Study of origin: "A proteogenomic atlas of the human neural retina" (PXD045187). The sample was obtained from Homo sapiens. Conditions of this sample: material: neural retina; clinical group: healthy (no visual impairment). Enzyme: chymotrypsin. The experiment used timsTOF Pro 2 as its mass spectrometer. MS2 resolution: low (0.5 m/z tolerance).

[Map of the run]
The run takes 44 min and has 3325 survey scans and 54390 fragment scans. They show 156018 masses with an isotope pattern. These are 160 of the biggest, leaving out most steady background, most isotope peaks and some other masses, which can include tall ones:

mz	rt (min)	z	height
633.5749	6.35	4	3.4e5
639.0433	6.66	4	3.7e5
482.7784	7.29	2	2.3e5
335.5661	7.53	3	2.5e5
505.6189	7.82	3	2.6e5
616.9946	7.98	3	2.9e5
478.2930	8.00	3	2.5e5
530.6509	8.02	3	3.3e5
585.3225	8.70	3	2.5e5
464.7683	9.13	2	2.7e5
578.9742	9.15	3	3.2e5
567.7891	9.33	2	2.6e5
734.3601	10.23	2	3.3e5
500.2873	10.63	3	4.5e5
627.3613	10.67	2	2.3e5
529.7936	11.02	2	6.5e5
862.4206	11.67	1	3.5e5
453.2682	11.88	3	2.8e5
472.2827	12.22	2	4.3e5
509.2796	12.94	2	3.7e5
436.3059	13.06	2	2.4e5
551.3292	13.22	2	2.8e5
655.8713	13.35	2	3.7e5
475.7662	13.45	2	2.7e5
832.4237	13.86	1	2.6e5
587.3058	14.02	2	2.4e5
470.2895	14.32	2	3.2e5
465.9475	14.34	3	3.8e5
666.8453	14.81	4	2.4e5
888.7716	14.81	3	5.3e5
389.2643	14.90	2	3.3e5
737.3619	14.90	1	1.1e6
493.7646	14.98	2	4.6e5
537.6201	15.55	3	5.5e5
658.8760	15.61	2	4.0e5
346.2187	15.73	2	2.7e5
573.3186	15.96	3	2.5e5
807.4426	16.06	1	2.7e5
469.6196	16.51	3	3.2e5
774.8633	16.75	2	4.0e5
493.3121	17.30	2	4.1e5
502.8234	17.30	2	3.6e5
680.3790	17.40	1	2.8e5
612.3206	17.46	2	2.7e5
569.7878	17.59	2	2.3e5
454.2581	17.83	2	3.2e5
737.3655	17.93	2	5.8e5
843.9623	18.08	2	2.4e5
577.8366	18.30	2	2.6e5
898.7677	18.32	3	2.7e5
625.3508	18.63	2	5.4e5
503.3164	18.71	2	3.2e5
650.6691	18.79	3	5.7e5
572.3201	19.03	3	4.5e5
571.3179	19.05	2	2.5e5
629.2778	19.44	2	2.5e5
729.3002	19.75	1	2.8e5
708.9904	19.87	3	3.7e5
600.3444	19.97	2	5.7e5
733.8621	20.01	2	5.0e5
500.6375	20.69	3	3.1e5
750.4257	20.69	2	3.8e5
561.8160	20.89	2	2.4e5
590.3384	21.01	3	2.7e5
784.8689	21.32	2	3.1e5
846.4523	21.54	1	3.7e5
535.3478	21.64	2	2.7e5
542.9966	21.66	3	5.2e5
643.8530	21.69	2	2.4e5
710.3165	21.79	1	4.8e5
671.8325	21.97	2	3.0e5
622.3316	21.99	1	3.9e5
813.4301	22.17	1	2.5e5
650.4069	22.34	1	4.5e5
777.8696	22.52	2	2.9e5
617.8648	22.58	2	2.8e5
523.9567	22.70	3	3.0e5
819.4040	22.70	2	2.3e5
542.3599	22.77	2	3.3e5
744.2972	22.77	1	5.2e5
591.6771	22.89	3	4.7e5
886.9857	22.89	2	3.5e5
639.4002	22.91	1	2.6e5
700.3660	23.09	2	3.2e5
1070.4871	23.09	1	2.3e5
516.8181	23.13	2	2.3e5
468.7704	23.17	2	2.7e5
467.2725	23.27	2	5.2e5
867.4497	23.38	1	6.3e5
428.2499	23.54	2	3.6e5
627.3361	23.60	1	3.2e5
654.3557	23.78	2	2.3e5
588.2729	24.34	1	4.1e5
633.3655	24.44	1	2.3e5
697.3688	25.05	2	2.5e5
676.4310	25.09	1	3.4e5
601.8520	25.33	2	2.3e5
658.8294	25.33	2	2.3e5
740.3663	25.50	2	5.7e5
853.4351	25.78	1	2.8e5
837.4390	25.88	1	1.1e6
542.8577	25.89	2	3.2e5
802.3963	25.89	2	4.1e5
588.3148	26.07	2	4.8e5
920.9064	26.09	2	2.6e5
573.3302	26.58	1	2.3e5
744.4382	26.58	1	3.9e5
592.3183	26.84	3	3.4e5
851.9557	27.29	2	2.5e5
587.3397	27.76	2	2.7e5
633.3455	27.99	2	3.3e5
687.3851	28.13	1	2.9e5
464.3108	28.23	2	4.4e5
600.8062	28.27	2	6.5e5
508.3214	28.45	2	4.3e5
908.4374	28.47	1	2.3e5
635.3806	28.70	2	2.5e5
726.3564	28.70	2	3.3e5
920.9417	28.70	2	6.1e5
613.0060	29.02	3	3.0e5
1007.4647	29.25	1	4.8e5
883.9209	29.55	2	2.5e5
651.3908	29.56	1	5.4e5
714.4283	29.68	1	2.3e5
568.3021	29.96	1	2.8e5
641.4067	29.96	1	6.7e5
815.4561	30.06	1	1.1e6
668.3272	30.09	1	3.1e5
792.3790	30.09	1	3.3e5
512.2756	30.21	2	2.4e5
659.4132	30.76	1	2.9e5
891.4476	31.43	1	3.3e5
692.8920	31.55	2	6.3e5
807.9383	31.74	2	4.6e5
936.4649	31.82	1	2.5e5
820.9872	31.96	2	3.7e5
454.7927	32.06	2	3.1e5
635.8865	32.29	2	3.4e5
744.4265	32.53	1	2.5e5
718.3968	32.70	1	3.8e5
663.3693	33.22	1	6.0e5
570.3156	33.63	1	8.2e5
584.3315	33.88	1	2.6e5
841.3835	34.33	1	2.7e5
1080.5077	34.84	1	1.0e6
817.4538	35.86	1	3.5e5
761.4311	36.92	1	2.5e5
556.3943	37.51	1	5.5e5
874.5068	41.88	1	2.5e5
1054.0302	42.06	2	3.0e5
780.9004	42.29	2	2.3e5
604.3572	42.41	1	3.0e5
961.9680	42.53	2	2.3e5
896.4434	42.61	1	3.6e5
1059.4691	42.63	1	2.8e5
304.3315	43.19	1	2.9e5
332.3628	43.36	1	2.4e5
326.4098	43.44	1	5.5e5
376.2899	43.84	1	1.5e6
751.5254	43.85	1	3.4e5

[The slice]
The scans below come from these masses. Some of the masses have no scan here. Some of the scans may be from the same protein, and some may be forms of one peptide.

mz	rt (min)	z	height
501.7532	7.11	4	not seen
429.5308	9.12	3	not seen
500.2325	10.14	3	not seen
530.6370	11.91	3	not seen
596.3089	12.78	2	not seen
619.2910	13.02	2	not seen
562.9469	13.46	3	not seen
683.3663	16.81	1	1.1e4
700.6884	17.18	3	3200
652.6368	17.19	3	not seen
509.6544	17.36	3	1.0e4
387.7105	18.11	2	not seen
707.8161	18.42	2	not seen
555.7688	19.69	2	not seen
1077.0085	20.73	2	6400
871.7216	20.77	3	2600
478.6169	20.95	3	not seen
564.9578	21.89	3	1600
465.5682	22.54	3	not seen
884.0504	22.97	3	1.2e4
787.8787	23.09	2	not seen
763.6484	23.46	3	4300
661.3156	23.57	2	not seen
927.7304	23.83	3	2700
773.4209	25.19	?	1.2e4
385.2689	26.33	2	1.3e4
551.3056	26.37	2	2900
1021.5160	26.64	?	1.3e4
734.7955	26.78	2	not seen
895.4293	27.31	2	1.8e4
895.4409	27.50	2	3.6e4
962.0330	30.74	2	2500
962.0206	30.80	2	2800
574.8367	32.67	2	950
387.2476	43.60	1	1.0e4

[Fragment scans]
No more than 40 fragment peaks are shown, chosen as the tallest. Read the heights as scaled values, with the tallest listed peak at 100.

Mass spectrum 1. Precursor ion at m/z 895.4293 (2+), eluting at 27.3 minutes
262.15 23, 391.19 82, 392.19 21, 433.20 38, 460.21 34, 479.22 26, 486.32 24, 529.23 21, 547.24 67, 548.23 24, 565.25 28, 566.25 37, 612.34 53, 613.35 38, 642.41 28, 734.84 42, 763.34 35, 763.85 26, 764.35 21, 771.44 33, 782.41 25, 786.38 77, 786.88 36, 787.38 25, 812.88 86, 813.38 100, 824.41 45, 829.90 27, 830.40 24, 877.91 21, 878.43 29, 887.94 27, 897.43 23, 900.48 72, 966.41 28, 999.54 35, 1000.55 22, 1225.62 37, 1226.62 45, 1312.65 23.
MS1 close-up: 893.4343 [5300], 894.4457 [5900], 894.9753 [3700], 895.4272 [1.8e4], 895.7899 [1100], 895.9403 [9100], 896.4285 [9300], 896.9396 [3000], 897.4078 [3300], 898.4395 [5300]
ID: NFESSPEVEERPAVSL (confident)
Protein: Serine/arginine repetitive matrix protein 2 (SRRM2, Q9UQ35)
Peak identities:
| m/z | ion |
|---|---|
| 262.15 | b2 |
| 391.19 | b3 |
| 392.19 | b3 iso1 |
| 460.21 | b4-H2O |
| 486.32 | y5 |
| 547.24 | b5-H2O |
| 565.25 | b5 |
| 642.41 | y6 |
| 763.34 | a7 |
| 771.44 | y7 |
| 786.38 | b14^2+ |
| 900.48 | y8 |
| 999.54 | y9 |
| 1000.55 | y9 iso1 |
| 1225.62 | y11 |
| 1312.65 | y12 |

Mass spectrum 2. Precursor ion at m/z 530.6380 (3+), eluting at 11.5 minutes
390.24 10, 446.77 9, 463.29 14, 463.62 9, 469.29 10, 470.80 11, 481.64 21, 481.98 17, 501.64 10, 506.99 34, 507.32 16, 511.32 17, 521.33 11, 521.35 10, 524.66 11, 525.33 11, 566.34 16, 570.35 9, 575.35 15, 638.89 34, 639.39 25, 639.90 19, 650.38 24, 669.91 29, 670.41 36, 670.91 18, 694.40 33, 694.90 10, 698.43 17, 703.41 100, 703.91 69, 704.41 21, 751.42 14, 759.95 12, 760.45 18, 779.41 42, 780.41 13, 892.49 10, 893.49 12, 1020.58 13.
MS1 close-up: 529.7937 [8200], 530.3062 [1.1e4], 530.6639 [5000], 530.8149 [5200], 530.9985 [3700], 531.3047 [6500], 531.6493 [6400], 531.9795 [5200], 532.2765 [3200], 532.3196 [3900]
ID: ALEKQKLEEKRAF (confident)
Protein: MICOS complex subunit MIC60 (IMMT, Q16891)
Peak identities:
| m/z | ion |
|---|---|
| 390.24 | y6^2+ |
| 446.77 | y7^2+ |
| 470.80 | b8^2+ |
| 506.99 | y12^3+ |
| 521.33 | y4 |
| 524.66 | prec-H2O^3+ |
| 570.35 | b5 |
| 638.89 | y10^2+ |
| 650.38 | y5 |
| 694.40 | y11-H2O^2+ |
| 698.43 | b6 |
| 703.41 | y11^2+ |
| 759.95 | y12^2+ |
| 779.41 | y6 |
| 780.41 | y6 iso1 |
| 892.49 | y7 |
| 1020.58 | y8 |

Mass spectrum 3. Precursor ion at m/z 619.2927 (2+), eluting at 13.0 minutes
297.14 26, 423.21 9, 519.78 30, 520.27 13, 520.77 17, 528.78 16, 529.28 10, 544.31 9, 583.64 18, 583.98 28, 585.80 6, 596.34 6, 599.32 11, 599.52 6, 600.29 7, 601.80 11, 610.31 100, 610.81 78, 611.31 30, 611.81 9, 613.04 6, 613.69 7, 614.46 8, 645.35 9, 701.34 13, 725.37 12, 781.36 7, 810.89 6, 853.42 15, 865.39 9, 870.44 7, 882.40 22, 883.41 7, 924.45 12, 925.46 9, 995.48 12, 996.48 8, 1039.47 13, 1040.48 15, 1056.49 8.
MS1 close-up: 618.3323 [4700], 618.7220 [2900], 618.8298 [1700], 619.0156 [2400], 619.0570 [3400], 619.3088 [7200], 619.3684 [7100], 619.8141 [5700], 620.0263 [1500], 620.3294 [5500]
ID: QNLTREQADY (confident)
Protein: Spectrin alpha chain, non-erythrocytic 1 (SPTAN1, Q13813)
Peak identities:
| m/z | ion |
|---|---|
| 297.14 | y2 |
| 519.78 | b9-H2O^2+ |
| 528.78 | b9^2+ |
| 596.34 | b5-NH3 |
| 610.31 | prec-H2O^2+ |
| 725.37 | b6-NH3 |
| 781.36 | y6 |
| 853.42 | b7-NH3 |
| 865.39 | y7-NH3 |
| 870.44 | b7 |
| 882.40 | y7 |
| 883.41 | y7 iso1 |
| 924.45 | b8-NH3 |
| 995.48 | y8 |
| 996.48 | y8 iso1 |
| 1039.47 | b9-NH3 |
| 1056.49 | b9 |

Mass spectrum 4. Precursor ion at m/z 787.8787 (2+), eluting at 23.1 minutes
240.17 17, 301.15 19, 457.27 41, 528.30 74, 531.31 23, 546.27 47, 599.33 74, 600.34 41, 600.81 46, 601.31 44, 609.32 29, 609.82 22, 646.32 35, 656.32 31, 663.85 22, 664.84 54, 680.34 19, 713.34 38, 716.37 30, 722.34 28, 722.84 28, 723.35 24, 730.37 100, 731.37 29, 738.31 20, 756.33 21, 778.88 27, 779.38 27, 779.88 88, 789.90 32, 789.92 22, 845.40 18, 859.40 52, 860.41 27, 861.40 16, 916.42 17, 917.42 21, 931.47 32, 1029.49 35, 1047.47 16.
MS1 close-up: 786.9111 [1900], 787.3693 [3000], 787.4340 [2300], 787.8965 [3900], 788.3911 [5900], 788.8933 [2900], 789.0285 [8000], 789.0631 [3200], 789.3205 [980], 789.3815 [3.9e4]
ID: KEAQAAMEGLNGQDL (confident)
Protein: RNA-binding protein 8A (RBM8A, Q9Y5S9)
Peak identities:
| m/z | ion |
|---|---|
| 240.17 | b2-H2O |
| 301.15 | a3 |
| 457.27 | b4 |
| 528.30 | b5 |
| 546.27 | y5 |
| 599.33 | b6 |
| 600.81 | b12^2+ |
| 664.84 | b13^2+ |
| 713.34 | b7-NH3 or b14-H2O^2+ |
| 716.37 | y7 |
| 722.34 | b14^2+ |
| 730.37 | b7 |
| 731.37 | b7 iso1 |
| 778.88 | prec-H2O^2+ |
| 845.40 | y8 |
| 859.40 | b8 |
| 860.41 | b8 iso1 |
| 916.42 | b9 |
| 1029.49 | b10 |
| 1047.47 | y10 |

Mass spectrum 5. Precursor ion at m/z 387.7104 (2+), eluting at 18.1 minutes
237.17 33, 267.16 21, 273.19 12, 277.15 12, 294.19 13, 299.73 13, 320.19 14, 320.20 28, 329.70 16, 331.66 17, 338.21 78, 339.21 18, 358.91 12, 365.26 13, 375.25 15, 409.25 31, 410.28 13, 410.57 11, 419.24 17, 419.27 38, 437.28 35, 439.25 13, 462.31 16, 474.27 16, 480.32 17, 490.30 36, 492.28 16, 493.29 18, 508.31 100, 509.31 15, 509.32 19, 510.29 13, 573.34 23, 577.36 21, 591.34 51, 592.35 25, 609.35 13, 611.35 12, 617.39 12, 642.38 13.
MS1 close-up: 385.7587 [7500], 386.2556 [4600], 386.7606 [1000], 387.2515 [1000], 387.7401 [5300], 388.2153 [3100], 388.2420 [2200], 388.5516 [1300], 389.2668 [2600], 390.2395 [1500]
ID: HVVTATF (likely); else VHTVATF (unlikely)
Different peptides fit this precursor.
Peak identities (top candidate):
| m/z | ion |
|---|---|
| 237.17 | b2 |
| 267.16 | y2 |
| 320.20 | y3-H2O |
| 338.21 | y3 |
| 419.27 | b4-H2O |
| 437.28 | b4 |
| 439.25 | y4 |
| 490.30 | b5-H2O |
| 508.31 | b5 |
| 509.31 | b5 iso1 |
| 591.34 | b6-H2O |
| 592.35 | b6-H2O iso1 |
| 609.35 | b6 |

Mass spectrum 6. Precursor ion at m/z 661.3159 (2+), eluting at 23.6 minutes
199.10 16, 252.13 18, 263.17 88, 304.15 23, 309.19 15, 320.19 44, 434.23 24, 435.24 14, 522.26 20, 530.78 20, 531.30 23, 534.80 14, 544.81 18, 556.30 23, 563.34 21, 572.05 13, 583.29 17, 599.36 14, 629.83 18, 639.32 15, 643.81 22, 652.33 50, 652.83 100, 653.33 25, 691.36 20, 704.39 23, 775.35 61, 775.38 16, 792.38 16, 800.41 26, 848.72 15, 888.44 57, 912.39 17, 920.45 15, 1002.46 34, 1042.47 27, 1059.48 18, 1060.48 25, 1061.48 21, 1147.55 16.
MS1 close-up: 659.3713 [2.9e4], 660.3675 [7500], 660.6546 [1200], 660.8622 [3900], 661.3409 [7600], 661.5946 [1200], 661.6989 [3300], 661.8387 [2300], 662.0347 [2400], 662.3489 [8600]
ID: SSEVKEDLNGPF (confident)
Protein: Serine/arginine repetitive matrix protein 2 (SRRM2, Q9UQ35)
Peak identities:
| m/z | ion |
|---|---|
| 263.17 | y2 |
| 304.15 | b3 |
| 320.19 | y3 |
| 434.23 | y4 |
| 531.30 | b5 |
| 652.33 | prec-H2O^2+ |
| 775.35 | b7 |
| 888.44 | b8 |
| 1002.46 | b9 |
| 1042.47 | b10-NH3 |
| 1059.48 | b10 |
| 1147.55 | y10 |

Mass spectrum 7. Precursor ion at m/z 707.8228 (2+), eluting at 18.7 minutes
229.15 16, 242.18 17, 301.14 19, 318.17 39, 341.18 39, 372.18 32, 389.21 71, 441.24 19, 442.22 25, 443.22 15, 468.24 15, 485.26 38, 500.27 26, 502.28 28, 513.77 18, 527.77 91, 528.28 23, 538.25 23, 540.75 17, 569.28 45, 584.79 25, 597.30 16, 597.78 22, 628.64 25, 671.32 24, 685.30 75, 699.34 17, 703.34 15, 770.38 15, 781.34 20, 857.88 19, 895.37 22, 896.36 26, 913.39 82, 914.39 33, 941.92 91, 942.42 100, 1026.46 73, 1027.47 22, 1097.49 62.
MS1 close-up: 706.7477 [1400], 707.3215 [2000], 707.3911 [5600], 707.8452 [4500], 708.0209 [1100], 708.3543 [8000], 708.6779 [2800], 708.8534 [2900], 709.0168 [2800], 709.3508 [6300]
ID: LDPNETNEIANAN (probable)
Protein: Large ribosomal subunit protein eL19 (RPL19, P84098)
Peak identities:
| m/z | ion |
|---|---|
| 229.15 | b2 |
| 301.14 | y3-NH3 |
| 318.17 | y3 |
| 372.18 | y4-NH3 |
| 389.21 | y4 |
| 485.26 | y5-NH3 |
| 502.28 | y5 |
| 569.28 | b5 |
| 895.37 | b8-H2O |
| 896.36 | b8-NH3 |
| 913.39 | b8 |
| 914.39 | b8 iso1 |
| 1026.46 | b9 |
| 1027.47 | b9 iso1 |
| 1097.49 | b10 |

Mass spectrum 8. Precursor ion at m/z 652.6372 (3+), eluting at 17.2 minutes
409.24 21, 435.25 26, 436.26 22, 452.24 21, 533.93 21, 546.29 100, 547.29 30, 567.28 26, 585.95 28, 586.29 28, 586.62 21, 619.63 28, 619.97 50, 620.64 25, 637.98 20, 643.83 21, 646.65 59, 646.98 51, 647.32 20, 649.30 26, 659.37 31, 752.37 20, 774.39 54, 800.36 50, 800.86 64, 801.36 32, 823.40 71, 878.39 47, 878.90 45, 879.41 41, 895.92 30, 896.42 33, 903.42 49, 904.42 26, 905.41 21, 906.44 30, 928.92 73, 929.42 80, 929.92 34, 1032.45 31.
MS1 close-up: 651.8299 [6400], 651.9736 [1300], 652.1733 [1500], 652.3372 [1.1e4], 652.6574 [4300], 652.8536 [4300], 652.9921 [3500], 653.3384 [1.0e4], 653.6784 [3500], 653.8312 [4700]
ID: VTGVHEEATEEDIHDKF (confident)
Protein: RNA-binding protein 8A (RBM8A, Q9Y5S9)
Peak identities:
| m/z | ion |
|---|---|
| 409.24 | y3 |
| 452.24 | y7^2+ |
| 533.93 | y13^3+ |
| 546.29 | y4 |
| 547.29 | y4 iso1 |
| 567.28 | y9^2+ or y14^3+ |
| 586.29 | y15^3+ |
| 619.97 | y16^3+ |
| 646.65 | prec-H2O^3+ |
| 649.30 | b12^2+ |
| 659.37 | y5 |
| 752.37 | b7 |
| 774.39 | y6 |
| 800.36 | y13^2+ |
| 823.40 | b8 |
| 878.39 | y15^2+ |
| 895.92 | b16^2+ |
| 903.42 | y7 |
| 904.42 | y7 iso1 |
| 929.42 | y16^2+ |
| 1032.45 | y8 |

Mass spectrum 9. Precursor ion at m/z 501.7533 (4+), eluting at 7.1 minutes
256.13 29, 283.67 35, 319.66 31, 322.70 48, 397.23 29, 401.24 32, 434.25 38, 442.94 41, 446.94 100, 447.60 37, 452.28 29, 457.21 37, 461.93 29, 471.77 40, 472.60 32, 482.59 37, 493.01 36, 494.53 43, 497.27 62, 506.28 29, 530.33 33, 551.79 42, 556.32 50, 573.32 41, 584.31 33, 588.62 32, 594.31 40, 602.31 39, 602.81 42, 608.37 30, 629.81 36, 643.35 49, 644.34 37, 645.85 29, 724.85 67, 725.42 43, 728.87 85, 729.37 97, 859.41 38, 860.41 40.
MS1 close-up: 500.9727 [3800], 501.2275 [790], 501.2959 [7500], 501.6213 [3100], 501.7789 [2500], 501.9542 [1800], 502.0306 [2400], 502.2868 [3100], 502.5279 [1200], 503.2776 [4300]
ID: KRPSSSASTKDSESPRHF (probable)
Protein: Sorbin and SH3 domain-containing protein 1 (SORBS1, Q9BX66)
Peak identities:
| m/z | ion |
|---|---|
| 401.24 | b8^2+ |
| 497.27 | prec-H2O^4+ |
| 551.79 | y9^2+ |
| 556.32 | y4 or b5 |
| 573.32 | b11^2+ |
| 602.31 | y10^2+ |
| 643.35 | y5 or b6 |
| 645.85 | y11^2+ |
| 724.85 | y13^2+ or b14^2+ |
| 859.41 | y7 |
| 860.41 | y16^2+ |

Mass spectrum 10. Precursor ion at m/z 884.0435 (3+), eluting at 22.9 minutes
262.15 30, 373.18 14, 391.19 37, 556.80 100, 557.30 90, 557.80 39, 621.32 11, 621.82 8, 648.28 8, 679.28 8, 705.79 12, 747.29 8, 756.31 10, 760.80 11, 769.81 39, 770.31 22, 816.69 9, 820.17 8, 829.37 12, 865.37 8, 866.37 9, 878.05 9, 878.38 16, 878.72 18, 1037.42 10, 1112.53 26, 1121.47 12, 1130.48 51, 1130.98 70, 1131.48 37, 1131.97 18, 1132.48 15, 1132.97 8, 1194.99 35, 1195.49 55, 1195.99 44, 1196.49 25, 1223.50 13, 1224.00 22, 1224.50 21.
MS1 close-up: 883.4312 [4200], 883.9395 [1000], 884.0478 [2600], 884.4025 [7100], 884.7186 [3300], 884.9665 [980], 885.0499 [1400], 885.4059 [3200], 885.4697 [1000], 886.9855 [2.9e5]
ID: REDYDSVEQDGDEPGPQRSVEGW (probable)
Protein: RNA-binding protein 8A (RBM8A, Q9Y5S9)
Peak identities:
| m/z | ion |
|---|---|
| 262.15 | y2 |
| 373.18 | a3 or y3-H2O |
| 391.19 | y3 |
| 556.80 | y10^2+ |
| 621.32 | y11^2+ |
| 679.28 | b5 |
| 760.80 | b13-H2O^2+ |
| 769.81 | b13^2+ |
| 820.17 | y15-H2O^2+ |
| 865.37 | b7 |
| 878.38 | prec-H2O^3+ |
| 1037.42 | b18^2+ |
| 1112.53 | y10 |
| 1121.47 | b20-H2O^2+ |
| 1130.98 | b20^2+ |
| 1195.49 | b21^2+ |
| 1224.00 | b22^2+ |
| 1224.50 | y11-NH3 |

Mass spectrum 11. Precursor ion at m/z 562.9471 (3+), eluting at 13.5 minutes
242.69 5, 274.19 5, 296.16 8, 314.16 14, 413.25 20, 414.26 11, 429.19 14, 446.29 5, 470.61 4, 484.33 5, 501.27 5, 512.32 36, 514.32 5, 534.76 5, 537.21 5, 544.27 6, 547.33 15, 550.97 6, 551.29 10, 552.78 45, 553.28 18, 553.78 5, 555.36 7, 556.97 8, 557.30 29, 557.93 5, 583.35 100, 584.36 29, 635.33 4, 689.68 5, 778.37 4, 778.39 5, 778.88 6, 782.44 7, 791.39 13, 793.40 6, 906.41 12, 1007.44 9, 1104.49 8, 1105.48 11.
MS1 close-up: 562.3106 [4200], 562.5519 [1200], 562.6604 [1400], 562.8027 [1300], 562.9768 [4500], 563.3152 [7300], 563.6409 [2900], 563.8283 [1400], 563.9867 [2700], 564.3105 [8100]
ID: RQQVAPTDDETGKEL (confident)
Protein: Spectrin alpha chain, non-erythrocytic 1 (SPTAN1, Q13813)
Peak identities:
| m/z | ion |
|---|---|
| 274.19 | y5^2+ |
| 413.25 | b3 |
| 429.19 | y4-NH3 |
| 446.29 | y4 |
| 484.33 | a4 |
| 512.32 | b4 |
| 547.33 | y5 |
| 552.78 | y10^2+ |
| 555.36 | a5 |
| 557.30 | prec-H2O^3+ |
| 583.35 | b5 |
| 584.36 | b5 iso1 |
| 778.39 | b14^2+ |
| 791.39 | y7 |
| 906.41 | y8 |
| 1007.44 | y9 |
| 1104.49 | y10 |

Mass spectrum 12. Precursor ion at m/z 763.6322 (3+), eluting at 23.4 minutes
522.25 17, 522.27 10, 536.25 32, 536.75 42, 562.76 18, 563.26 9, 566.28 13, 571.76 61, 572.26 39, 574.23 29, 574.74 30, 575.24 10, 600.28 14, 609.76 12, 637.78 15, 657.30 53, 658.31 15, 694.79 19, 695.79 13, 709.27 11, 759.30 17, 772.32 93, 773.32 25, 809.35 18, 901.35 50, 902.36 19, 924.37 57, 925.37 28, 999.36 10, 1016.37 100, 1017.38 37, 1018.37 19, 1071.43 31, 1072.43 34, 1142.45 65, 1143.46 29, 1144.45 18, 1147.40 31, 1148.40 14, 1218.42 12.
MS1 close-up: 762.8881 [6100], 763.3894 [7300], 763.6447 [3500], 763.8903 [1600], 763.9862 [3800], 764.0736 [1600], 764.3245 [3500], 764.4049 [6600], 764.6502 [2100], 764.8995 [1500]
ID: DLHEAGGEDFAMDEDGDESIH (confident)
Protein: RNA-binding protein 8A (RBM8A, Q9Y5S9)
Peak identities:
| m/z | ion |
|---|---|
| 536.25 | b10^2+ |
| 562.76 | b11-H2O^2+ |
| 566.28 | b5 |
| 571.76 | b11^2+ |
| 574.23 | y10^2+ |
| 600.28 | y5 |
| 609.76 | y11^2+ |
| 657.30 | y6 |
| 658.31 | y6 iso1 |
| 694.79 | b13^2+ |
| 759.30 | b14^2+ |
| 772.32 | y7 |
| 773.32 | y7 iso1 |
| 809.35 | b8 |
| 901.35 | y8 |
| 902.36 | y8 iso1 |
| 924.37 | b9 |
| 925.37 | b9 iso1 |
| 1016.37 | y9 |
| 1017.38 | y9 iso1 |
| 1071.43 | b10 |
| 1142.45 | b11 |
| 1143.46 | b11 iso1 |
| 1147.40 | y10 |
| 1148.40 | y10 iso1 |
| 1218.42 | y11 |

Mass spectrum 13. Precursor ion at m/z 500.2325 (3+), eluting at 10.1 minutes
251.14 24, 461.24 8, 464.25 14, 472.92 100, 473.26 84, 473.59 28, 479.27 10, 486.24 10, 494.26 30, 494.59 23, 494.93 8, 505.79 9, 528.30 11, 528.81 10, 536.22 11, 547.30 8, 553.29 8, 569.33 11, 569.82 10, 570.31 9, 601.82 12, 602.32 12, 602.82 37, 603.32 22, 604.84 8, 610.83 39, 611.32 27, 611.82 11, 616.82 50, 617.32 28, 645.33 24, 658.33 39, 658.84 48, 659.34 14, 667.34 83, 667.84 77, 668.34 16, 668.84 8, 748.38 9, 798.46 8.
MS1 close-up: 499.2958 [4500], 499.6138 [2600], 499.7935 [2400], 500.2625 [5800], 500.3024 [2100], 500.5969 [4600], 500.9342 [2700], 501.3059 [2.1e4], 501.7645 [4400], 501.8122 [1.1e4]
ID: DYQEKSPREVTM[+15.9949] (confident)
Protein: Spectrin alpha chain, non-erythrocytic 1 (SPTAN1, Q13813)
Peak identities:
| m/z | ion |
|---|---|
| 251.14 | a2 |
| 494.26 | prec-H2O^3+ |
| 536.22 | b4 |
| 610.83 | y10^2+ |
| 616.82 | b10^2+ |
| 658.33 | b11-H2O^2+ |
| 667.34 | b11^2+ |
| 748.38 | y6 |

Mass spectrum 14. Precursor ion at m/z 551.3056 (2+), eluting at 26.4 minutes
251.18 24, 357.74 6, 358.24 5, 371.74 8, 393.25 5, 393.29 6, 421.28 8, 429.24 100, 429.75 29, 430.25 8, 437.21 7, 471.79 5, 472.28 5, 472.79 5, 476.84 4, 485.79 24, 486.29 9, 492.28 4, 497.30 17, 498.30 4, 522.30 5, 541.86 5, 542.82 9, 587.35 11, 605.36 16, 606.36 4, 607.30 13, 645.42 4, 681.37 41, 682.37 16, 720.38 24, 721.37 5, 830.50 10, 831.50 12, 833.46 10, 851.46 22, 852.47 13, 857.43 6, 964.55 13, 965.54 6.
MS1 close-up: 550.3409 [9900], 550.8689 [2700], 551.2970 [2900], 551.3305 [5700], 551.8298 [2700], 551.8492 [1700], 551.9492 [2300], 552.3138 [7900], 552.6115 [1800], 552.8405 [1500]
ID: HLGLPSHDLL (confident)
Protein: Isoform 1 of Sterile alpha motif domain-containing protein 11 (SAMD11, Q96NU1-1) (or a close relative)
Peak identities:
| m/z | ion |
|---|---|
| 251.18 | b2 |
| 371.74 | b7^2+ |
| 393.29 | a4 |
| 421.28 | b4 |
| 429.24 | b8^2+ |
| 485.79 | b9^2+ |
| 497.30 | y4 |
| 498.30 | y4 iso1 |
| 587.35 | b6-H2O |
| 605.36 | b6 |
| 606.36 | b6 iso1 |
| 681.37 | y6 |
| 682.37 | y6 iso1 |
| 833.46 | y8-H2O |
| 851.46 | y8 |
| 852.47 | y8 iso1 |
| 857.43 | b8 |
| 964.55 | y9 |
| 965.54 | y9 iso1 |

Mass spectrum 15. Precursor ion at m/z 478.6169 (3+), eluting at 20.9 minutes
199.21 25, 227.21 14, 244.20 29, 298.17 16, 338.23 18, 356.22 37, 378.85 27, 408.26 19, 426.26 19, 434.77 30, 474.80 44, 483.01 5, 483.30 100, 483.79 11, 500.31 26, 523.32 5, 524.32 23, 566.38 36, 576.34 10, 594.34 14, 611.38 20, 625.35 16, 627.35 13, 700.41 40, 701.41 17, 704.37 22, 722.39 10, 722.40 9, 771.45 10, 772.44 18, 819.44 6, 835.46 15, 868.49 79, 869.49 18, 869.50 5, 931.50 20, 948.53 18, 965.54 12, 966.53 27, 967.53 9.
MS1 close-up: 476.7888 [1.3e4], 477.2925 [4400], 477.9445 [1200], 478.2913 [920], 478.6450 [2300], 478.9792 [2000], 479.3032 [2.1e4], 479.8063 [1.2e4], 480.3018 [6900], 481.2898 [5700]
ID: IELLPPAEKAQPK (confident)
Protein: Sorbin and SH3 domain-containing protein 1 (SORBS1, Q9BX66)
Peak identities:
| m/z | ion |
|---|---|
| 244.20 | y2 |
| 338.23 | b3-H2O |
| 356.22 | b3 |
| 434.77 | y8^2+ |
| 483.30 | y9^2+ |
| 566.38 | b5 |
| 700.41 | y6 |
| 701.41 | y6 iso1 |
| 771.45 | y7 |
| 868.49 | y8 |
| 869.49 | y8 iso1 |
| 948.53 | y9-NH3 |
| 965.54 | y9 |

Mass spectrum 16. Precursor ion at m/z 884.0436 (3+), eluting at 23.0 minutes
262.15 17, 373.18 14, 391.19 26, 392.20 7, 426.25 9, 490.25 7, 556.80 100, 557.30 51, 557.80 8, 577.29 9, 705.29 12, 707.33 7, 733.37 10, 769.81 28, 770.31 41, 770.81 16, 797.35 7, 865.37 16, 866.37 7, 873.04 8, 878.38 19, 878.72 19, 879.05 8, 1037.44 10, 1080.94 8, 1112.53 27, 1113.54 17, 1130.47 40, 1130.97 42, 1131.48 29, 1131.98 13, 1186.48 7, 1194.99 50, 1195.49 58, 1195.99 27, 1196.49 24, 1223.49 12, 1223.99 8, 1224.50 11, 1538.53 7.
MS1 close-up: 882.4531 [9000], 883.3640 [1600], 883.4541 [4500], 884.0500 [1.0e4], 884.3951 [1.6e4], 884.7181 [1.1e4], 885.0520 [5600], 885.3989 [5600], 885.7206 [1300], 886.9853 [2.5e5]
Same precursor as scan 10 and at about the same time. Shared peaks include scan 10's b13^2+, b18^2+, b20^2+, b21^2+, y2, y3, y10 and y10^2+.
ID: REDYDSVEQDGDEPGPQRSVEGW (probable)
Protein: RNA-binding protein 8A (RBM8A, Q9Y5S9)
Peak identities:
| m/z | ion |
|---|---|
| 262.15 | y2 |
| 373.18 | a3 or y3-H2O |
| 391.19 | y3 |
| 392.20 | y3 iso1 |
| 490.25 | y4 |
| 556.80 | y10^2+ |
| 577.29 | y5 |
| 705.29 | b12^2+ |
| 707.33 | y13^2+ |
| 733.37 | y6 |
| 769.81 | b13^2+ |
| 797.35 | b21^3+ |
| 865.37 | b7 |
| 866.37 | b7 iso1 |
| 878.38 | prec-H2O^3+ |
| 1037.44 | b18^2+ |
| 1080.94 | b19^2+ |
| 1112.53 | y10 |
| 1113.54 | y10 iso1 |
| 1130.97 | b20^2+ |
| 1195.49 | b21^2+ |
| 1223.49 | b22^2+ |
| 1538.53 | b13 |

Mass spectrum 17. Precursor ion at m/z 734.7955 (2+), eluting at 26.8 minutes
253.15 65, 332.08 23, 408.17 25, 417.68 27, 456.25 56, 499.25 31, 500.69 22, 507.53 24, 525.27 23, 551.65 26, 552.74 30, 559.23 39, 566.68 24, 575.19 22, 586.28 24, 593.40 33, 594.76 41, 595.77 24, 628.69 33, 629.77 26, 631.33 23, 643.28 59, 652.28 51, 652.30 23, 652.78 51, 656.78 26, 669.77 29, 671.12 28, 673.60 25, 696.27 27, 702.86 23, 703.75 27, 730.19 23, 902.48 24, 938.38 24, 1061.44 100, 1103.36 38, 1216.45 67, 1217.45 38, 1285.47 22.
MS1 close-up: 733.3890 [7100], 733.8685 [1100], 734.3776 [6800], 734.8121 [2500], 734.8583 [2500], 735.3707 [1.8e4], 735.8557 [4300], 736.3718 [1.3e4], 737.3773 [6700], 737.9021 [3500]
ID: DYEGQEHDELSF (confident)
Protein: Protein kinase C and casein kinase substrate in neurons protein 2 (PACSIN2, Q9UNF0)
Peak identities:
| m/z | ion |
|---|---|
| 253.15 | y2 |
| 408.17 | b3 |
| 575.19 | b5-H2O |
| 593.40 | b5 |
| 652.28 | b11^2+ |
| 1061.44 | y9 |
| 1103.36 | b9 |
| 1216.45 | b10 |
| 1217.45 | b10 iso1 |
| 1285.47 | b11-H2O |

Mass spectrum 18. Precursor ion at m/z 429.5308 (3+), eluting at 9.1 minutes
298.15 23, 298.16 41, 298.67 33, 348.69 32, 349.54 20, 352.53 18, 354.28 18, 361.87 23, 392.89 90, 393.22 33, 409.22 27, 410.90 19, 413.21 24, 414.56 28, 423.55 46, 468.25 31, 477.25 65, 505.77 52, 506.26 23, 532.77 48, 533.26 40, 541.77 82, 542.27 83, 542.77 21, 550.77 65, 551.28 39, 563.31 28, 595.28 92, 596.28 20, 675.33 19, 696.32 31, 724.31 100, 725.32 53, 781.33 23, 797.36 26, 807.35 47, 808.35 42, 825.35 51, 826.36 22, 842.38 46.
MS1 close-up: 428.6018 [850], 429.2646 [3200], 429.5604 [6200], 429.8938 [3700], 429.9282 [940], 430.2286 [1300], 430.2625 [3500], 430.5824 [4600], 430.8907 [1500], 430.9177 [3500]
ID: HRDADETKEW (probable)
Protein: Spectrin alpha chain, non-erythrocytic 1 (SPTAN1, Q13813)
Peak identities:
| m/z | ion |
|---|---|
| 298.16 | b5^2+ |
| 409.22 | b3 |
| 413.21 | b7^2+ |
| 423.55 | prec-H2O^3+ |
| 477.25 | b8^2+ |
| 541.77 | b9^2+ |
| 563.31 | y4 |
| 595.28 | b5 |
| 596.28 | b5 iso1 |
| 675.33 | y5-NH3 |
| 724.31 | b6 |
| 725.32 | b6 iso1 |
| 807.35 | y6 |
| 825.35 | b7 |
| 826.36 | b7 iso1 |

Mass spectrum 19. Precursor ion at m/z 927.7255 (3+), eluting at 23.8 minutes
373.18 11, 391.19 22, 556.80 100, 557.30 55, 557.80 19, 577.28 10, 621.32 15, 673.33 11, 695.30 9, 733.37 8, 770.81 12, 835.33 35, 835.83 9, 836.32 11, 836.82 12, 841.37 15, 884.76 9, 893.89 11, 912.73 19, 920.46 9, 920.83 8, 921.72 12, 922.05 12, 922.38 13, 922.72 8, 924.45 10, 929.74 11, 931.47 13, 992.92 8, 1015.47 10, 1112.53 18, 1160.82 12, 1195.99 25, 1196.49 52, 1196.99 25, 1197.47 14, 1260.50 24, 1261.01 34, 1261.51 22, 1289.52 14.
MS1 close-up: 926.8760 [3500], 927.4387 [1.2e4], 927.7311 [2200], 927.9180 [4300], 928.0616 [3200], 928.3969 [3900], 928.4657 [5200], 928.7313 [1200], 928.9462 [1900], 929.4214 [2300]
Compared with scan 16, this peptide measures about 131.05 Da heavier. The peaks in common include that scan's y3, y5, y6, y10 and y10^2+. Shifted by that mass, divided by the ion's charge: that scan's b12^2+ to 770.81 (b13^2+ here), b13^2+ to 835.33 (b14^2+ here), b20^2+ to 1196.49 (b21^2+ here), b21^2+ to 1261.01 (b22^2+ here).
ID: MREDYDSVEQDGDEPGPQRSVEGW (probable)
Protein: RNA-binding protein 8A (RBM8A, Q9Y5S9)
Peak identities:
| m/z | ion |
|---|---|
| 373.18 | y3-H2O |
| 391.19 | y3 |
| 556.80 | y10^2+ |
| 577.28 | y5 |
| 621.32 | y11^2+ |
| 695.30 | b5 |
| 733.37 | y6 |
| 770.81 | b13^2+ |
| 835.33 | b14^2+ |
| 912.73 | b16^2+ |
| 922.05 | prec-H2O^3+ |
| 1015.47 | y9 |
| 1112.53 | y10 |
| 1196.49 | b21^2+ |
| 1261.01 | b22^2+ |
| 1289.52 | b23^2+ |

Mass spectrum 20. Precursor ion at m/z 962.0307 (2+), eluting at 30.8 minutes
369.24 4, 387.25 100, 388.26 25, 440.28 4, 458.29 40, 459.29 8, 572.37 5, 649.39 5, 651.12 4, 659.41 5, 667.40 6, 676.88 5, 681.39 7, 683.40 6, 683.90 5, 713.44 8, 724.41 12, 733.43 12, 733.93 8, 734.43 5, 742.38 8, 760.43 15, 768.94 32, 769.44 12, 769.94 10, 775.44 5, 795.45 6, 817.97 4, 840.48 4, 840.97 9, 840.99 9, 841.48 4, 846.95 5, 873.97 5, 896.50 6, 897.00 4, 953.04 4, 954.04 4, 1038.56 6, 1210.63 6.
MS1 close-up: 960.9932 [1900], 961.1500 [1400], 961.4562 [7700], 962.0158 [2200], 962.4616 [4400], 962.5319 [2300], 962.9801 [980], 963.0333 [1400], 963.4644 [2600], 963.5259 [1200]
ID: ATAPVNIAGSRTAAALAPASL (confident)
Protein: Serine/arginine repetitive matrix protein 2 (SRRM2, Q9UQ35)
Peak identities:
| m/z | ion |
|---|---|
| 369.24 | y4-H2O |
| 387.25 | y4 |
| 388.26 | y4 iso1 |
| 458.29 | y5 |
| 459.29 | y5 iso1 |
| 649.39 | b7-H2O |
| 667.40 | b7 |
| 713.44 | y8 |
| 724.41 | b16-H2O^2+ |
| 733.43 | b16^2+ or y16-H2O^2+ |
| 742.38 | y16^2+ |
| 768.94 | b17^2+ |
| 795.45 | b9 |
| 840.97 | y18^2+ |
| 953.04 | prec-H2O^2+ |
| 1038.56 | b11 |
| 1210.63 | b13 |

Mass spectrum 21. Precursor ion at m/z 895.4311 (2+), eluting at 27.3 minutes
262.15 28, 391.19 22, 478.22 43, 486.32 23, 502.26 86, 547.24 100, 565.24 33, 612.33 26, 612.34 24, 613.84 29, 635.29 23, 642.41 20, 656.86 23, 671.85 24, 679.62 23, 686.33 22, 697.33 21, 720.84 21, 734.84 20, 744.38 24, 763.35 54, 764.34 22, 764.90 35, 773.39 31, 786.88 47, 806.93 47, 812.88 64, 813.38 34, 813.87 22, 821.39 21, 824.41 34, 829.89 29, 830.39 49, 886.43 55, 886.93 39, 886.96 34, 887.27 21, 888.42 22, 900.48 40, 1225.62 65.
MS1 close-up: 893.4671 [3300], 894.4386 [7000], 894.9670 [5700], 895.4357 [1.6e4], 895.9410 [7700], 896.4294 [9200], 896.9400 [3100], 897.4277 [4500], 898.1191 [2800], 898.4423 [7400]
Same precursor as scan 1 and at about the same time. Shared peaks include that scan's b2, b3, b5, y5, y6, y8 and y11.
ID: NFESSPEVEERPAVSL (confident)
Protein: Serine/arginine repetitive matrix protein 2 (SRRM2, Q9UQ35)
Peak identities:
| m/z | ion |
|---|---|
| 262.15 | b2 |
| 391.19 | b3 |
| 478.22 | b4 |
| 486.32 | y5 |
| 547.24 | b5-H2O |
| 565.24 | b5 |
| 642.41 | y6 |
| 656.86 | y12^2+ |
| 763.35 | a7 |
| 764.90 | y14^2+ |
| 773.39 | b7-H2O |
| 886.43 | prec-H2O^2+ |
| 900.48 | y8 |
| 1225.62 | y11 |

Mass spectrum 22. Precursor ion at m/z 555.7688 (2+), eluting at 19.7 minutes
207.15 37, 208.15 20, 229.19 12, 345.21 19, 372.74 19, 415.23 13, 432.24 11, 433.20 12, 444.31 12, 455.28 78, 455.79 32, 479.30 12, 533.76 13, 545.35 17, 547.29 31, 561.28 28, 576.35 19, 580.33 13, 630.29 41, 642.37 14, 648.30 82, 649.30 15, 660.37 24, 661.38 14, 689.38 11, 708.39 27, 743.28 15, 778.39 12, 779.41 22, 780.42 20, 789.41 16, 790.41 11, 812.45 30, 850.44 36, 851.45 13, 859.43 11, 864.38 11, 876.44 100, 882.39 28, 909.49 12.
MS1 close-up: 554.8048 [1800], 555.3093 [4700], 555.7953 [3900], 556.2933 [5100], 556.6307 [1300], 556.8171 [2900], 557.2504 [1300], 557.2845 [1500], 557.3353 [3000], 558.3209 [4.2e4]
ID: SFSEDTKSPL (confident)
Protein: Sorbin and SH3 domain-containing protein 1 (SORBS1, Q9BX66)
Peak identities:
| m/z | ion |
|---|---|
| 207.15 | a2 |
| 229.19 | y2 |
| 433.20 | b4-H2O |
| 444.31 | y4 |
| 545.35 | y5 |
| 642.37 | y6-H2O |
| 660.37 | y6 |
| 661.38 | y6 iso1 |
| 778.39 | b7-NH3 |
| 789.41 | y7 |
| 859.43 | y8-NH3 |
| 864.38 | b8-H2O |
| 876.44 | y8 |
| 882.39 | b8 |

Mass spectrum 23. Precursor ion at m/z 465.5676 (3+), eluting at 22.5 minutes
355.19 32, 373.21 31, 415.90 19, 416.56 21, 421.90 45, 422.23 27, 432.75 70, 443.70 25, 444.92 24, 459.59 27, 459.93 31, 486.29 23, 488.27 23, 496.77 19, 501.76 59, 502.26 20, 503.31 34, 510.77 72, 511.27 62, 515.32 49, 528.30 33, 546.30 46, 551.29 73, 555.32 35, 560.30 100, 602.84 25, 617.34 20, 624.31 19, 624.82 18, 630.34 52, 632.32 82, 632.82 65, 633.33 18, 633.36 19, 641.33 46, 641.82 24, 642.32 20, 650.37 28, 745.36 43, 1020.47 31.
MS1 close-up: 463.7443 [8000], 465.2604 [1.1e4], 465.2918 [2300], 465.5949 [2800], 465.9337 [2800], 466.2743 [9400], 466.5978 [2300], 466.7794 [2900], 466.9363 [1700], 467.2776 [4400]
ID: [-17.0265]-QKKFDDFQKDL (confident)
Protein: Spectrin alpha chain, non-erythrocytic 1 (SPTAN1, Q13813)
Peak identities:
| m/z | ion |
|---|---|
| 373.21 | b6^2+ |
| 421.90 | b10^3+ |
| 459.93 | prec-H2O^3+ |
| 486.29 | y4-NH3 |
| 503.31 | y4 |
| 510.77 | b8^2+ |
| 515.32 | b4 |
| 630.34 | b5 |
| 632.32 | b10^2+ |
| 650.37 | y5 |
| 745.36 | b6 |
| 1020.47 | b8 |

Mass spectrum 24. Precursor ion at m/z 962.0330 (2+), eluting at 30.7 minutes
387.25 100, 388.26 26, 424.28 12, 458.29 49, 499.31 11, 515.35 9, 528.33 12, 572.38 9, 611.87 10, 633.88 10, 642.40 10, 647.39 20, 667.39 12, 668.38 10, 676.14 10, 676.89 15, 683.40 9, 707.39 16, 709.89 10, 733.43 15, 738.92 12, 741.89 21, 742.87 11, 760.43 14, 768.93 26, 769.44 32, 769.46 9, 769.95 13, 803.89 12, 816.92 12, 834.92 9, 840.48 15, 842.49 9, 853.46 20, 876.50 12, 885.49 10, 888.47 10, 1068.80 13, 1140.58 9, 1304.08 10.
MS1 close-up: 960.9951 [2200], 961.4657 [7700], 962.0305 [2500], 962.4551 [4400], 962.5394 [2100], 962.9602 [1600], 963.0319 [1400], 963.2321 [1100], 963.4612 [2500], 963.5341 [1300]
The same precursor as scan 20 and at about the same time. The peaks in common include scan 20's b7, y4, y5 and y18^2+.
ID: ATAPVNIAGSRTAAALAPASL (probable)
Protein: Serine/arginine repetitive matrix protein 2 (SRRM2, Q9UQ35)
Peak identities:
| m/z | ion |
|---|---|
| 387.25 | y4 |
| 388.26 | y4 iso1 |
| 458.29 | y5 |
| 642.40 | y7 |
| 667.39 | b7 |
| 733.43 | b16^2+ or y16-H2O^2+ |
| 840.48 | y18^2+ |
| 885.49 | y10 |

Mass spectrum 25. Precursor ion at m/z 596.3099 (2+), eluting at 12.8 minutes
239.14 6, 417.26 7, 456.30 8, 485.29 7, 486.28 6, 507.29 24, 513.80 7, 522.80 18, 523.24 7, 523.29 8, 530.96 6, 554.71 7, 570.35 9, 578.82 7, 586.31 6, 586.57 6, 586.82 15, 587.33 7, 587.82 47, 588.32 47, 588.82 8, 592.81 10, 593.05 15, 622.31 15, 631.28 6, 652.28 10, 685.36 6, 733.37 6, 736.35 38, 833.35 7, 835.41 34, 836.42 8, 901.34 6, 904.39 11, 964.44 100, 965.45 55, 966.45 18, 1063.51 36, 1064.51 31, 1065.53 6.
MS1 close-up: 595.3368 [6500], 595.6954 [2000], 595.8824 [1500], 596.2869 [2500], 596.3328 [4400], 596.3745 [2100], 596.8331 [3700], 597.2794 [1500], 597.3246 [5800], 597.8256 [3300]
ID: KVEVNDRQGF (confident)
Protein: Spectrin alpha chain, non-erythrocytic 1 (SPTAN1, Q13813)
Peak identities:
| m/z | ion |
|---|---|
| 456.30 | b4 |
| 485.29 | b8^2+ |
| 507.29 | y4 |
| 513.80 | b9^2+ |
| 523.29 | y9-H2O^2+ |
| 570.35 | b5 |
| 587.33 | prec-H2O^2+ |
| 622.31 | y5 |
| 685.36 | b6 |
| 736.35 | y6 |
| 835.41 | y7 |
| 836.42 | y7 iso1 |
| 964.44 | y8 |
| 965.45 | y8 iso1 |
| 1063.51 | y9 |

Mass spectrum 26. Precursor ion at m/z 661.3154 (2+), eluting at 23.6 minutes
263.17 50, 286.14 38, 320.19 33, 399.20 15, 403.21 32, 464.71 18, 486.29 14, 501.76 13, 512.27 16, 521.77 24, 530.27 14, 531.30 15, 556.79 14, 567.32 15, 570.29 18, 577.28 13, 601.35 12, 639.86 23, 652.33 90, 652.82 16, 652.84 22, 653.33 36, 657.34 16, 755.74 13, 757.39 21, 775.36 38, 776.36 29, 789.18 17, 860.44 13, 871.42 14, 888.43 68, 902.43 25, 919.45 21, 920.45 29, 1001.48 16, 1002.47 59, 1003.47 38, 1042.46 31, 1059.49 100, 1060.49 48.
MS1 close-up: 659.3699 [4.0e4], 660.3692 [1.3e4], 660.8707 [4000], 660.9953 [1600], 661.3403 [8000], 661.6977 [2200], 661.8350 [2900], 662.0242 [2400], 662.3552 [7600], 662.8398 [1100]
Same precursor as scan 6 and at about the same time. Shared peaks include scan 6's b5, b7, b8, b9, b10, y2 and y3.
ID: SSEVKEDLNGPF (confident)
Protein: Serine/arginine repetitive matrix protein 2 (SRRM2, Q9UQ35)
Peak identities:
| m/z | ion |
|---|---|
| 263.17 | y2 |
| 286.14 | b3-H2O |
| 320.19 | y3 |
| 403.21 | b4 |
| 501.76 | b9^2+ |
| 530.27 | y5-NH3 or b10^2+ |
| 531.30 | b5 |
| 652.33 | prec-H2O^2+ |
| 757.39 | b7-H2O |
| 775.36 | b7 |
| 860.44 | a8 |
| 871.42 | b8-NH3 |
| 888.43 | b8 |
| 902.43 | y8-NH3 |
| 919.45 | y8 |
| 1001.48 | y9-NH3 |
| 1002.47 | b9 |
| 1003.47 | b9 iso1 |
| 1042.46 | b10-NH3 |
| 1059.49 | b10 |
| 1060.49 | b10 iso1 |

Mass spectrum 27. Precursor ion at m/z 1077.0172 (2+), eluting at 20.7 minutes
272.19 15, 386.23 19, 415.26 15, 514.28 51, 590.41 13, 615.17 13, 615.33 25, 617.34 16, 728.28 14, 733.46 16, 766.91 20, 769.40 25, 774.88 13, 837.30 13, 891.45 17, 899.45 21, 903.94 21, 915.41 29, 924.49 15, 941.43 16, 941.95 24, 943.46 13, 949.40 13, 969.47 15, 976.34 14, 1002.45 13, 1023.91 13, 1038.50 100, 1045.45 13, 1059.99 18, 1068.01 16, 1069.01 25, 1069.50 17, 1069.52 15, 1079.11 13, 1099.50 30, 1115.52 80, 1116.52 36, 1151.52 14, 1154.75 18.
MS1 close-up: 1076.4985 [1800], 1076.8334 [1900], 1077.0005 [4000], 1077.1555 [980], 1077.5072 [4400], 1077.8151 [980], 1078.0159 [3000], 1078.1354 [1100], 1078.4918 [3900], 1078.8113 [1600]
ID: TGINQTGDQSLPSKPSSVSSY (confident)
Protein: a variant or close relative of Protein kinase C and casein kinase substrate in neurons protein 2 (PACSIN2, Q9UNF0)
Peak identities:
| m/z | ion |
|---|---|
| 272.19 | b3 |
| 386.23 | b4 |
| 514.28 | b5 |
| 615.33 | b6 |
| 769.40 | b8-H2O |
| 899.45 | b18^2+ |
| 915.41 | b9 |
| 924.49 | y9-NH3 |
| 941.43 | y9 |
| 1002.45 | b10 |
| 1038.50 | y10 |
| 1068.01 | prec-H2O^2+ |
| 1115.52 | b11 |
| 1116.52 | b11 iso1 |
| 1151.52 | y11 |

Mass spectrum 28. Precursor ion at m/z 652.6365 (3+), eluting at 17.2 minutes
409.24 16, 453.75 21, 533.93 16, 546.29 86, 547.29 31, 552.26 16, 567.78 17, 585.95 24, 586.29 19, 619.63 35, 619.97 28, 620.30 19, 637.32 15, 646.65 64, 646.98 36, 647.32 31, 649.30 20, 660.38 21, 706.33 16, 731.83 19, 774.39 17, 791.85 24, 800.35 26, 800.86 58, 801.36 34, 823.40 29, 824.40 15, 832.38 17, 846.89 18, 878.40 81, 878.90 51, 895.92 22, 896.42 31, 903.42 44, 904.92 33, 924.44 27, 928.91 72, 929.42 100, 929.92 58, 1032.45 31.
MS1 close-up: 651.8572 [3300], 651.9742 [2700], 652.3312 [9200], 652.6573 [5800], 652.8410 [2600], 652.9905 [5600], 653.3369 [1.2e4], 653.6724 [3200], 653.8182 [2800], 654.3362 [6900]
The same precursor as scan 8 and at about the same time. Recurring here: that scan's y7, y8, y13^2+, y13^3+, y15^2+, y15^3+, y16^2+ and y16^3+.
ID: VTGVHEEATEEDIHDKF (confident)
Protein: RNA-binding protein 8A (RBM8A, Q9Y5S9)
Peak identities:
| m/z | ion |
|---|---|
| 409.24 | y3 |
| 453.75 | b9-H2O^2+ |
| 533.93 | y13^3+ |
| 546.29 | y4 |
| 547.29 | y4 iso1 |
| 585.95 | y15^3+ |
| 619.63 | y16^3+ |
| 646.65 | prec-H2O^3+ |
| 649.30 | b12^2+ |
| 731.83 | y12^2+ |
| 774.39 | y6 |
| 800.35 | y13^2+ |
| 823.40 | b8 |
| 824.40 | b8 iso1 |
| 878.40 | y15^2+ |
| 895.92 | b16^2+ |
| 903.42 | y7 |
| 924.44 | b9 |
| 929.42 | y16^2+ |
| 1032.45 | y8 |

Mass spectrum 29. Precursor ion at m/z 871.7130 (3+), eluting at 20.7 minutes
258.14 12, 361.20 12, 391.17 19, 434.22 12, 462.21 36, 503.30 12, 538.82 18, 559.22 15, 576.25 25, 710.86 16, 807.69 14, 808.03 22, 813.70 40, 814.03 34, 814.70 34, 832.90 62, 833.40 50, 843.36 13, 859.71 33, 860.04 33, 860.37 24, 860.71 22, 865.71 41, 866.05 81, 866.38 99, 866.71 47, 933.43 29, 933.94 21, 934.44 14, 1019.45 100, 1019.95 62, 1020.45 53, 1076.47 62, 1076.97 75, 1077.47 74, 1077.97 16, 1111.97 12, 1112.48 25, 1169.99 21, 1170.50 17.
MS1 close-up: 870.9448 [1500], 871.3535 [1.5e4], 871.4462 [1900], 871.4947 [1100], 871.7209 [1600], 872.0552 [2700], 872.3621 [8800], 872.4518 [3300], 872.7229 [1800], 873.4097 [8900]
ID: SSTDANGDSNPFDDDATSGTEVRVR (probable)
Protein: Protein kinase C and casein kinase substrate in neurons protein 2 (PACSIN2, Q9UNF0)
Peak identities:
| m/z | ion |
|---|---|
| 258.14 | b3-H2O |
| 391.17 | b4 |
| 434.22 | a5 |
| 462.21 | b5 |
| 559.22 | b6-NH3 |
| 576.25 | b6 |
| 710.86 | y13^2+ |
| 813.70 | y23^3+ |
| 832.90 | y15^2+ |
| 866.05 | prec-H2O^3+ |
| 933.43 | y17^2+ |
| 1019.45 | y19^2+ |
| 1076.97 | y20^2+ |
| 1112.48 | y21^2+ |
| 1169.99 | y22^2+ |
| 1170.50 | b23^2+ |

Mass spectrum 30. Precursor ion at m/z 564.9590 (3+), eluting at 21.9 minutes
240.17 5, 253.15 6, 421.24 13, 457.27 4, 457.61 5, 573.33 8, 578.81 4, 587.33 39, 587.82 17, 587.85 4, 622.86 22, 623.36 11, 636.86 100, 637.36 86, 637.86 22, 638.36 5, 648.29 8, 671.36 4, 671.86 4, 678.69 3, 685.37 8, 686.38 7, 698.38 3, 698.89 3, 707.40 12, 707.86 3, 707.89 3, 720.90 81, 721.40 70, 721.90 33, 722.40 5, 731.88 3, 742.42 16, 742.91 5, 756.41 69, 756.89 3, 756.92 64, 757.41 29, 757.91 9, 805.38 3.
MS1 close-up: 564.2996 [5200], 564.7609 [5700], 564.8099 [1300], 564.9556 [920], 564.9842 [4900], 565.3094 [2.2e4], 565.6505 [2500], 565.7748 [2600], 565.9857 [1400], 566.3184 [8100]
ID: KVEVNDRQGFVPAAY (probable)
Protein: Spectrin alpha chain, non-erythrocytic 1 (SPTAN1, Q13813)
Peak identities:
| m/z | ion |
|---|---|
| 253.15 | y2 |
| 421.24 | y4 |
| 587.33 | b10^2+ |
| 636.86 | b11^2+ |
| 720.90 | b13^2+ |
| 756.41 | b14^2+ |

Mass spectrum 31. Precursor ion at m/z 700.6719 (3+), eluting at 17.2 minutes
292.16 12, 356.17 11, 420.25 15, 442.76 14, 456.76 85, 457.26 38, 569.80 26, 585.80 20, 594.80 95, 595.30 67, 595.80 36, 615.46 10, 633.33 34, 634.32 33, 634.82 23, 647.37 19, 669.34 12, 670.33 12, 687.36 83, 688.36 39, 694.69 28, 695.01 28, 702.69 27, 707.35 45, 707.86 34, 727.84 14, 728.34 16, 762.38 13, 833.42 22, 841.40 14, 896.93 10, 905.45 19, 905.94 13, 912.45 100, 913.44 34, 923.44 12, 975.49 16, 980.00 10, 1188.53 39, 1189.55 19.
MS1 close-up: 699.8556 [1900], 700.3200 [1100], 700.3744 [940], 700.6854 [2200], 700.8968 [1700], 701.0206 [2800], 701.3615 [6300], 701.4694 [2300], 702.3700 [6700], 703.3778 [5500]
ID: RKEASDPQPEEADGGLKSW (probable)
Protein: F-actin-capping protein subunit alpha-1 (CAPZA1, P52907)
Peak identities:
| m/z | ion |
|---|---|
| 292.16 | y2 |
| 420.25 | y3 |
| 456.76 | b8^2+ |
| 569.80 | b10^2+ |
| 585.80 | y11-H2O^2+ |
| 594.80 | y11^2+ |
| 647.37 | y6 |
| 669.34 | b6-H2O |
| 687.36 | b6 |
| 688.36 | b6 iso1 |
| 695.01 | prec-H2O^3+ |
| 707.35 | y13^2+ |
| 762.38 | y7 |
| 833.42 | y8 |
| 912.45 | b8 |
| 913.44 | b8 iso1 |
| 1188.53 | y11 |
| 1189.55 | y11 iso1 |

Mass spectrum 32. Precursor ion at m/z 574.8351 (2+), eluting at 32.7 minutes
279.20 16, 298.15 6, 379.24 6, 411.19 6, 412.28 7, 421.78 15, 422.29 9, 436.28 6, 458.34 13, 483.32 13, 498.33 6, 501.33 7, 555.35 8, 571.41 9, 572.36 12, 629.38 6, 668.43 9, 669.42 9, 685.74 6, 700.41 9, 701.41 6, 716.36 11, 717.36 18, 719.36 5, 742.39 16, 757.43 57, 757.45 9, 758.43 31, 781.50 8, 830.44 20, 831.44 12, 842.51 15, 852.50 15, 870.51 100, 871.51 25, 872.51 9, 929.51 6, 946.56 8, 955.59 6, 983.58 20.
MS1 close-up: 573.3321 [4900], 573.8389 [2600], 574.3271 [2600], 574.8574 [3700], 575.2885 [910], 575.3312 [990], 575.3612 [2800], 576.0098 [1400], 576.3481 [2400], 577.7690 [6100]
ID: TTGKIAGAGLLF (confident)
Protein: MICOS complex subunit MIC60 (IMMT, Q16891)
Peak identities:
| m/z | ion |
|---|---|
| 279.20 | y2 |
| 379.24 | b9^2+ |
| 483.32 | b5-H2O |
| 501.33 | b5 |
| 555.35 | b6-NH3 |
| 572.36 | b6 |
| 629.38 | b7 |
| 700.41 | b8 |
| 757.43 | b9 |
| 842.51 | a10 |
| 852.50 | b10-H2O |
| 870.51 | b10 |
| 871.51 | b10 iso1 |
| 929.51 | y10-NH3 |
| 946.56 | y10 |
| 955.59 | a11 |
| 983.58 | b11 |

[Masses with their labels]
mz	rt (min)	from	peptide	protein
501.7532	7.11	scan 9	KRPSSSASTKDSESPRHF	SORBS1
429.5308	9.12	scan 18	HRDADETKEW	SPTAN1
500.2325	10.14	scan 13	DYQEKSPREVTM[+15.9949]	SPTAN1
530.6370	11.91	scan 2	ALEKQKLEEKRAF	IMMT
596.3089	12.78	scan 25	KVEVNDRQGF	SPTAN1
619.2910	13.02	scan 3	QNLTREQADY	SPTAN1
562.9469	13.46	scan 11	RQQVAPTDDETGKEL	SPTAN1
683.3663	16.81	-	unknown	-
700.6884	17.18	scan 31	RKEASDPQPEEADGGLKSW	CAPZA1
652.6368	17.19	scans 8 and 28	VTGVHEEATEEDIHDKF	RBM8A
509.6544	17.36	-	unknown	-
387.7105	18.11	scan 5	HVVTATF (uncertain)	-
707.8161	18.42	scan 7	LDPNETNEIANAN	RPL19
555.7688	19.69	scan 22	SFSEDTKSPL	SORBS1
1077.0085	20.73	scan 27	TGINQTGDQSLPSKPSSVSSY	a variant or close relative of PACSIN2
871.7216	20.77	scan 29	SSTDANGDSNPFDDDATSGTEVRVR	PACSIN2
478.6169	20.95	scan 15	IELLPPAEKAQPK	SORBS1
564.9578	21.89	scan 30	KVEVNDRQGFVPAAY	SPTAN1
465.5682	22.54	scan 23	[-17.0265]-QKKFDDFQKDL	SPTAN1
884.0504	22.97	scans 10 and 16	REDYDSVEQDGDEPGPQRSVEGW	RBM8A
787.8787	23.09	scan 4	KEAQAAMEGLNGQDL	RBM8A
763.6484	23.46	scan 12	DLHEAGGEDFAMDEDGDESIH	RBM8A
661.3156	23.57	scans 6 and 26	SSEVKEDLNGPF	SRRM2
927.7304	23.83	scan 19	MREDYDSVEQDGDEPGPQRSVEGW	RBM8A
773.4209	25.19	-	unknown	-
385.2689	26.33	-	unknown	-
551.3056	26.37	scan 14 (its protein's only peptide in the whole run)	HLGLPSHDLL	SAMD11 (or a close relative) (rests on one peptide)
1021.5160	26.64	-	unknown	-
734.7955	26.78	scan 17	DYEGQEHDELSF	PACSIN2
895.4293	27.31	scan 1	NFESSPEVEERPAVSL	SRRM2
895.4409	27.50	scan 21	NFESSPEVEERPAVSL	SRRM2
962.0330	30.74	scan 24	ATAPVNIAGSRTAAALAPASL	SRRM2
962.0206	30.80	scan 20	ATAPVNIAGSRTAAALAPASL	SRRM2
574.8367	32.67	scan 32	TTGKIAGAGLLF	IMMT
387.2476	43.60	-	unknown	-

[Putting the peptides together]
- Scans 1, 6, 20, 21, 24 and 26: 3 peptides of Serine/arginine repetitive matrix protein 2 (SRRM2, Q9UQ35). These scans cover residues 1267-1282, 1348-1359 and 2346-2366 of its 2752 residues.
- Scans 2 and 32: 2 peptides of MICOS complex subunit MIC60 (IMMT, Q16891). These scans cover residues 42-53 and 433-445 of its 758 residues.
- Scans 3, 11, 13, 18, 23, 25 and 30: 7 peptides of Spectrin alpha chain, non-erythrocytic 1 (SPTAN1, Q13813). These scans cover residues 957-971, 977-988, 1006-1020, 1130-1140, 1239-1248 and 2431-2440 of its 2472 residues.
- Scans 4, 8, 10, 12, 16, 19 and 28: 5 peptides of RNA-binding protein 8A (RBM8A, Q9Y5S9). These scans cover residues 6-26, 50-73, 77-93 and 125-139 of its 174 residues.
- Scans 9, 15 and 22: 3 peptides of Sorbin and SH3 domain-containing protein 1 (SORBS1, Q9BX66). These scans cover residues 465-474, 700-717 and 847-859 of its 1292 residues.
- Scans 17, 27 and 29: 3 peptides of Protein kinase C and casein kinase substrate in neurons protein 2 (PACSIN2, Q9UNF0) or of its close relatives.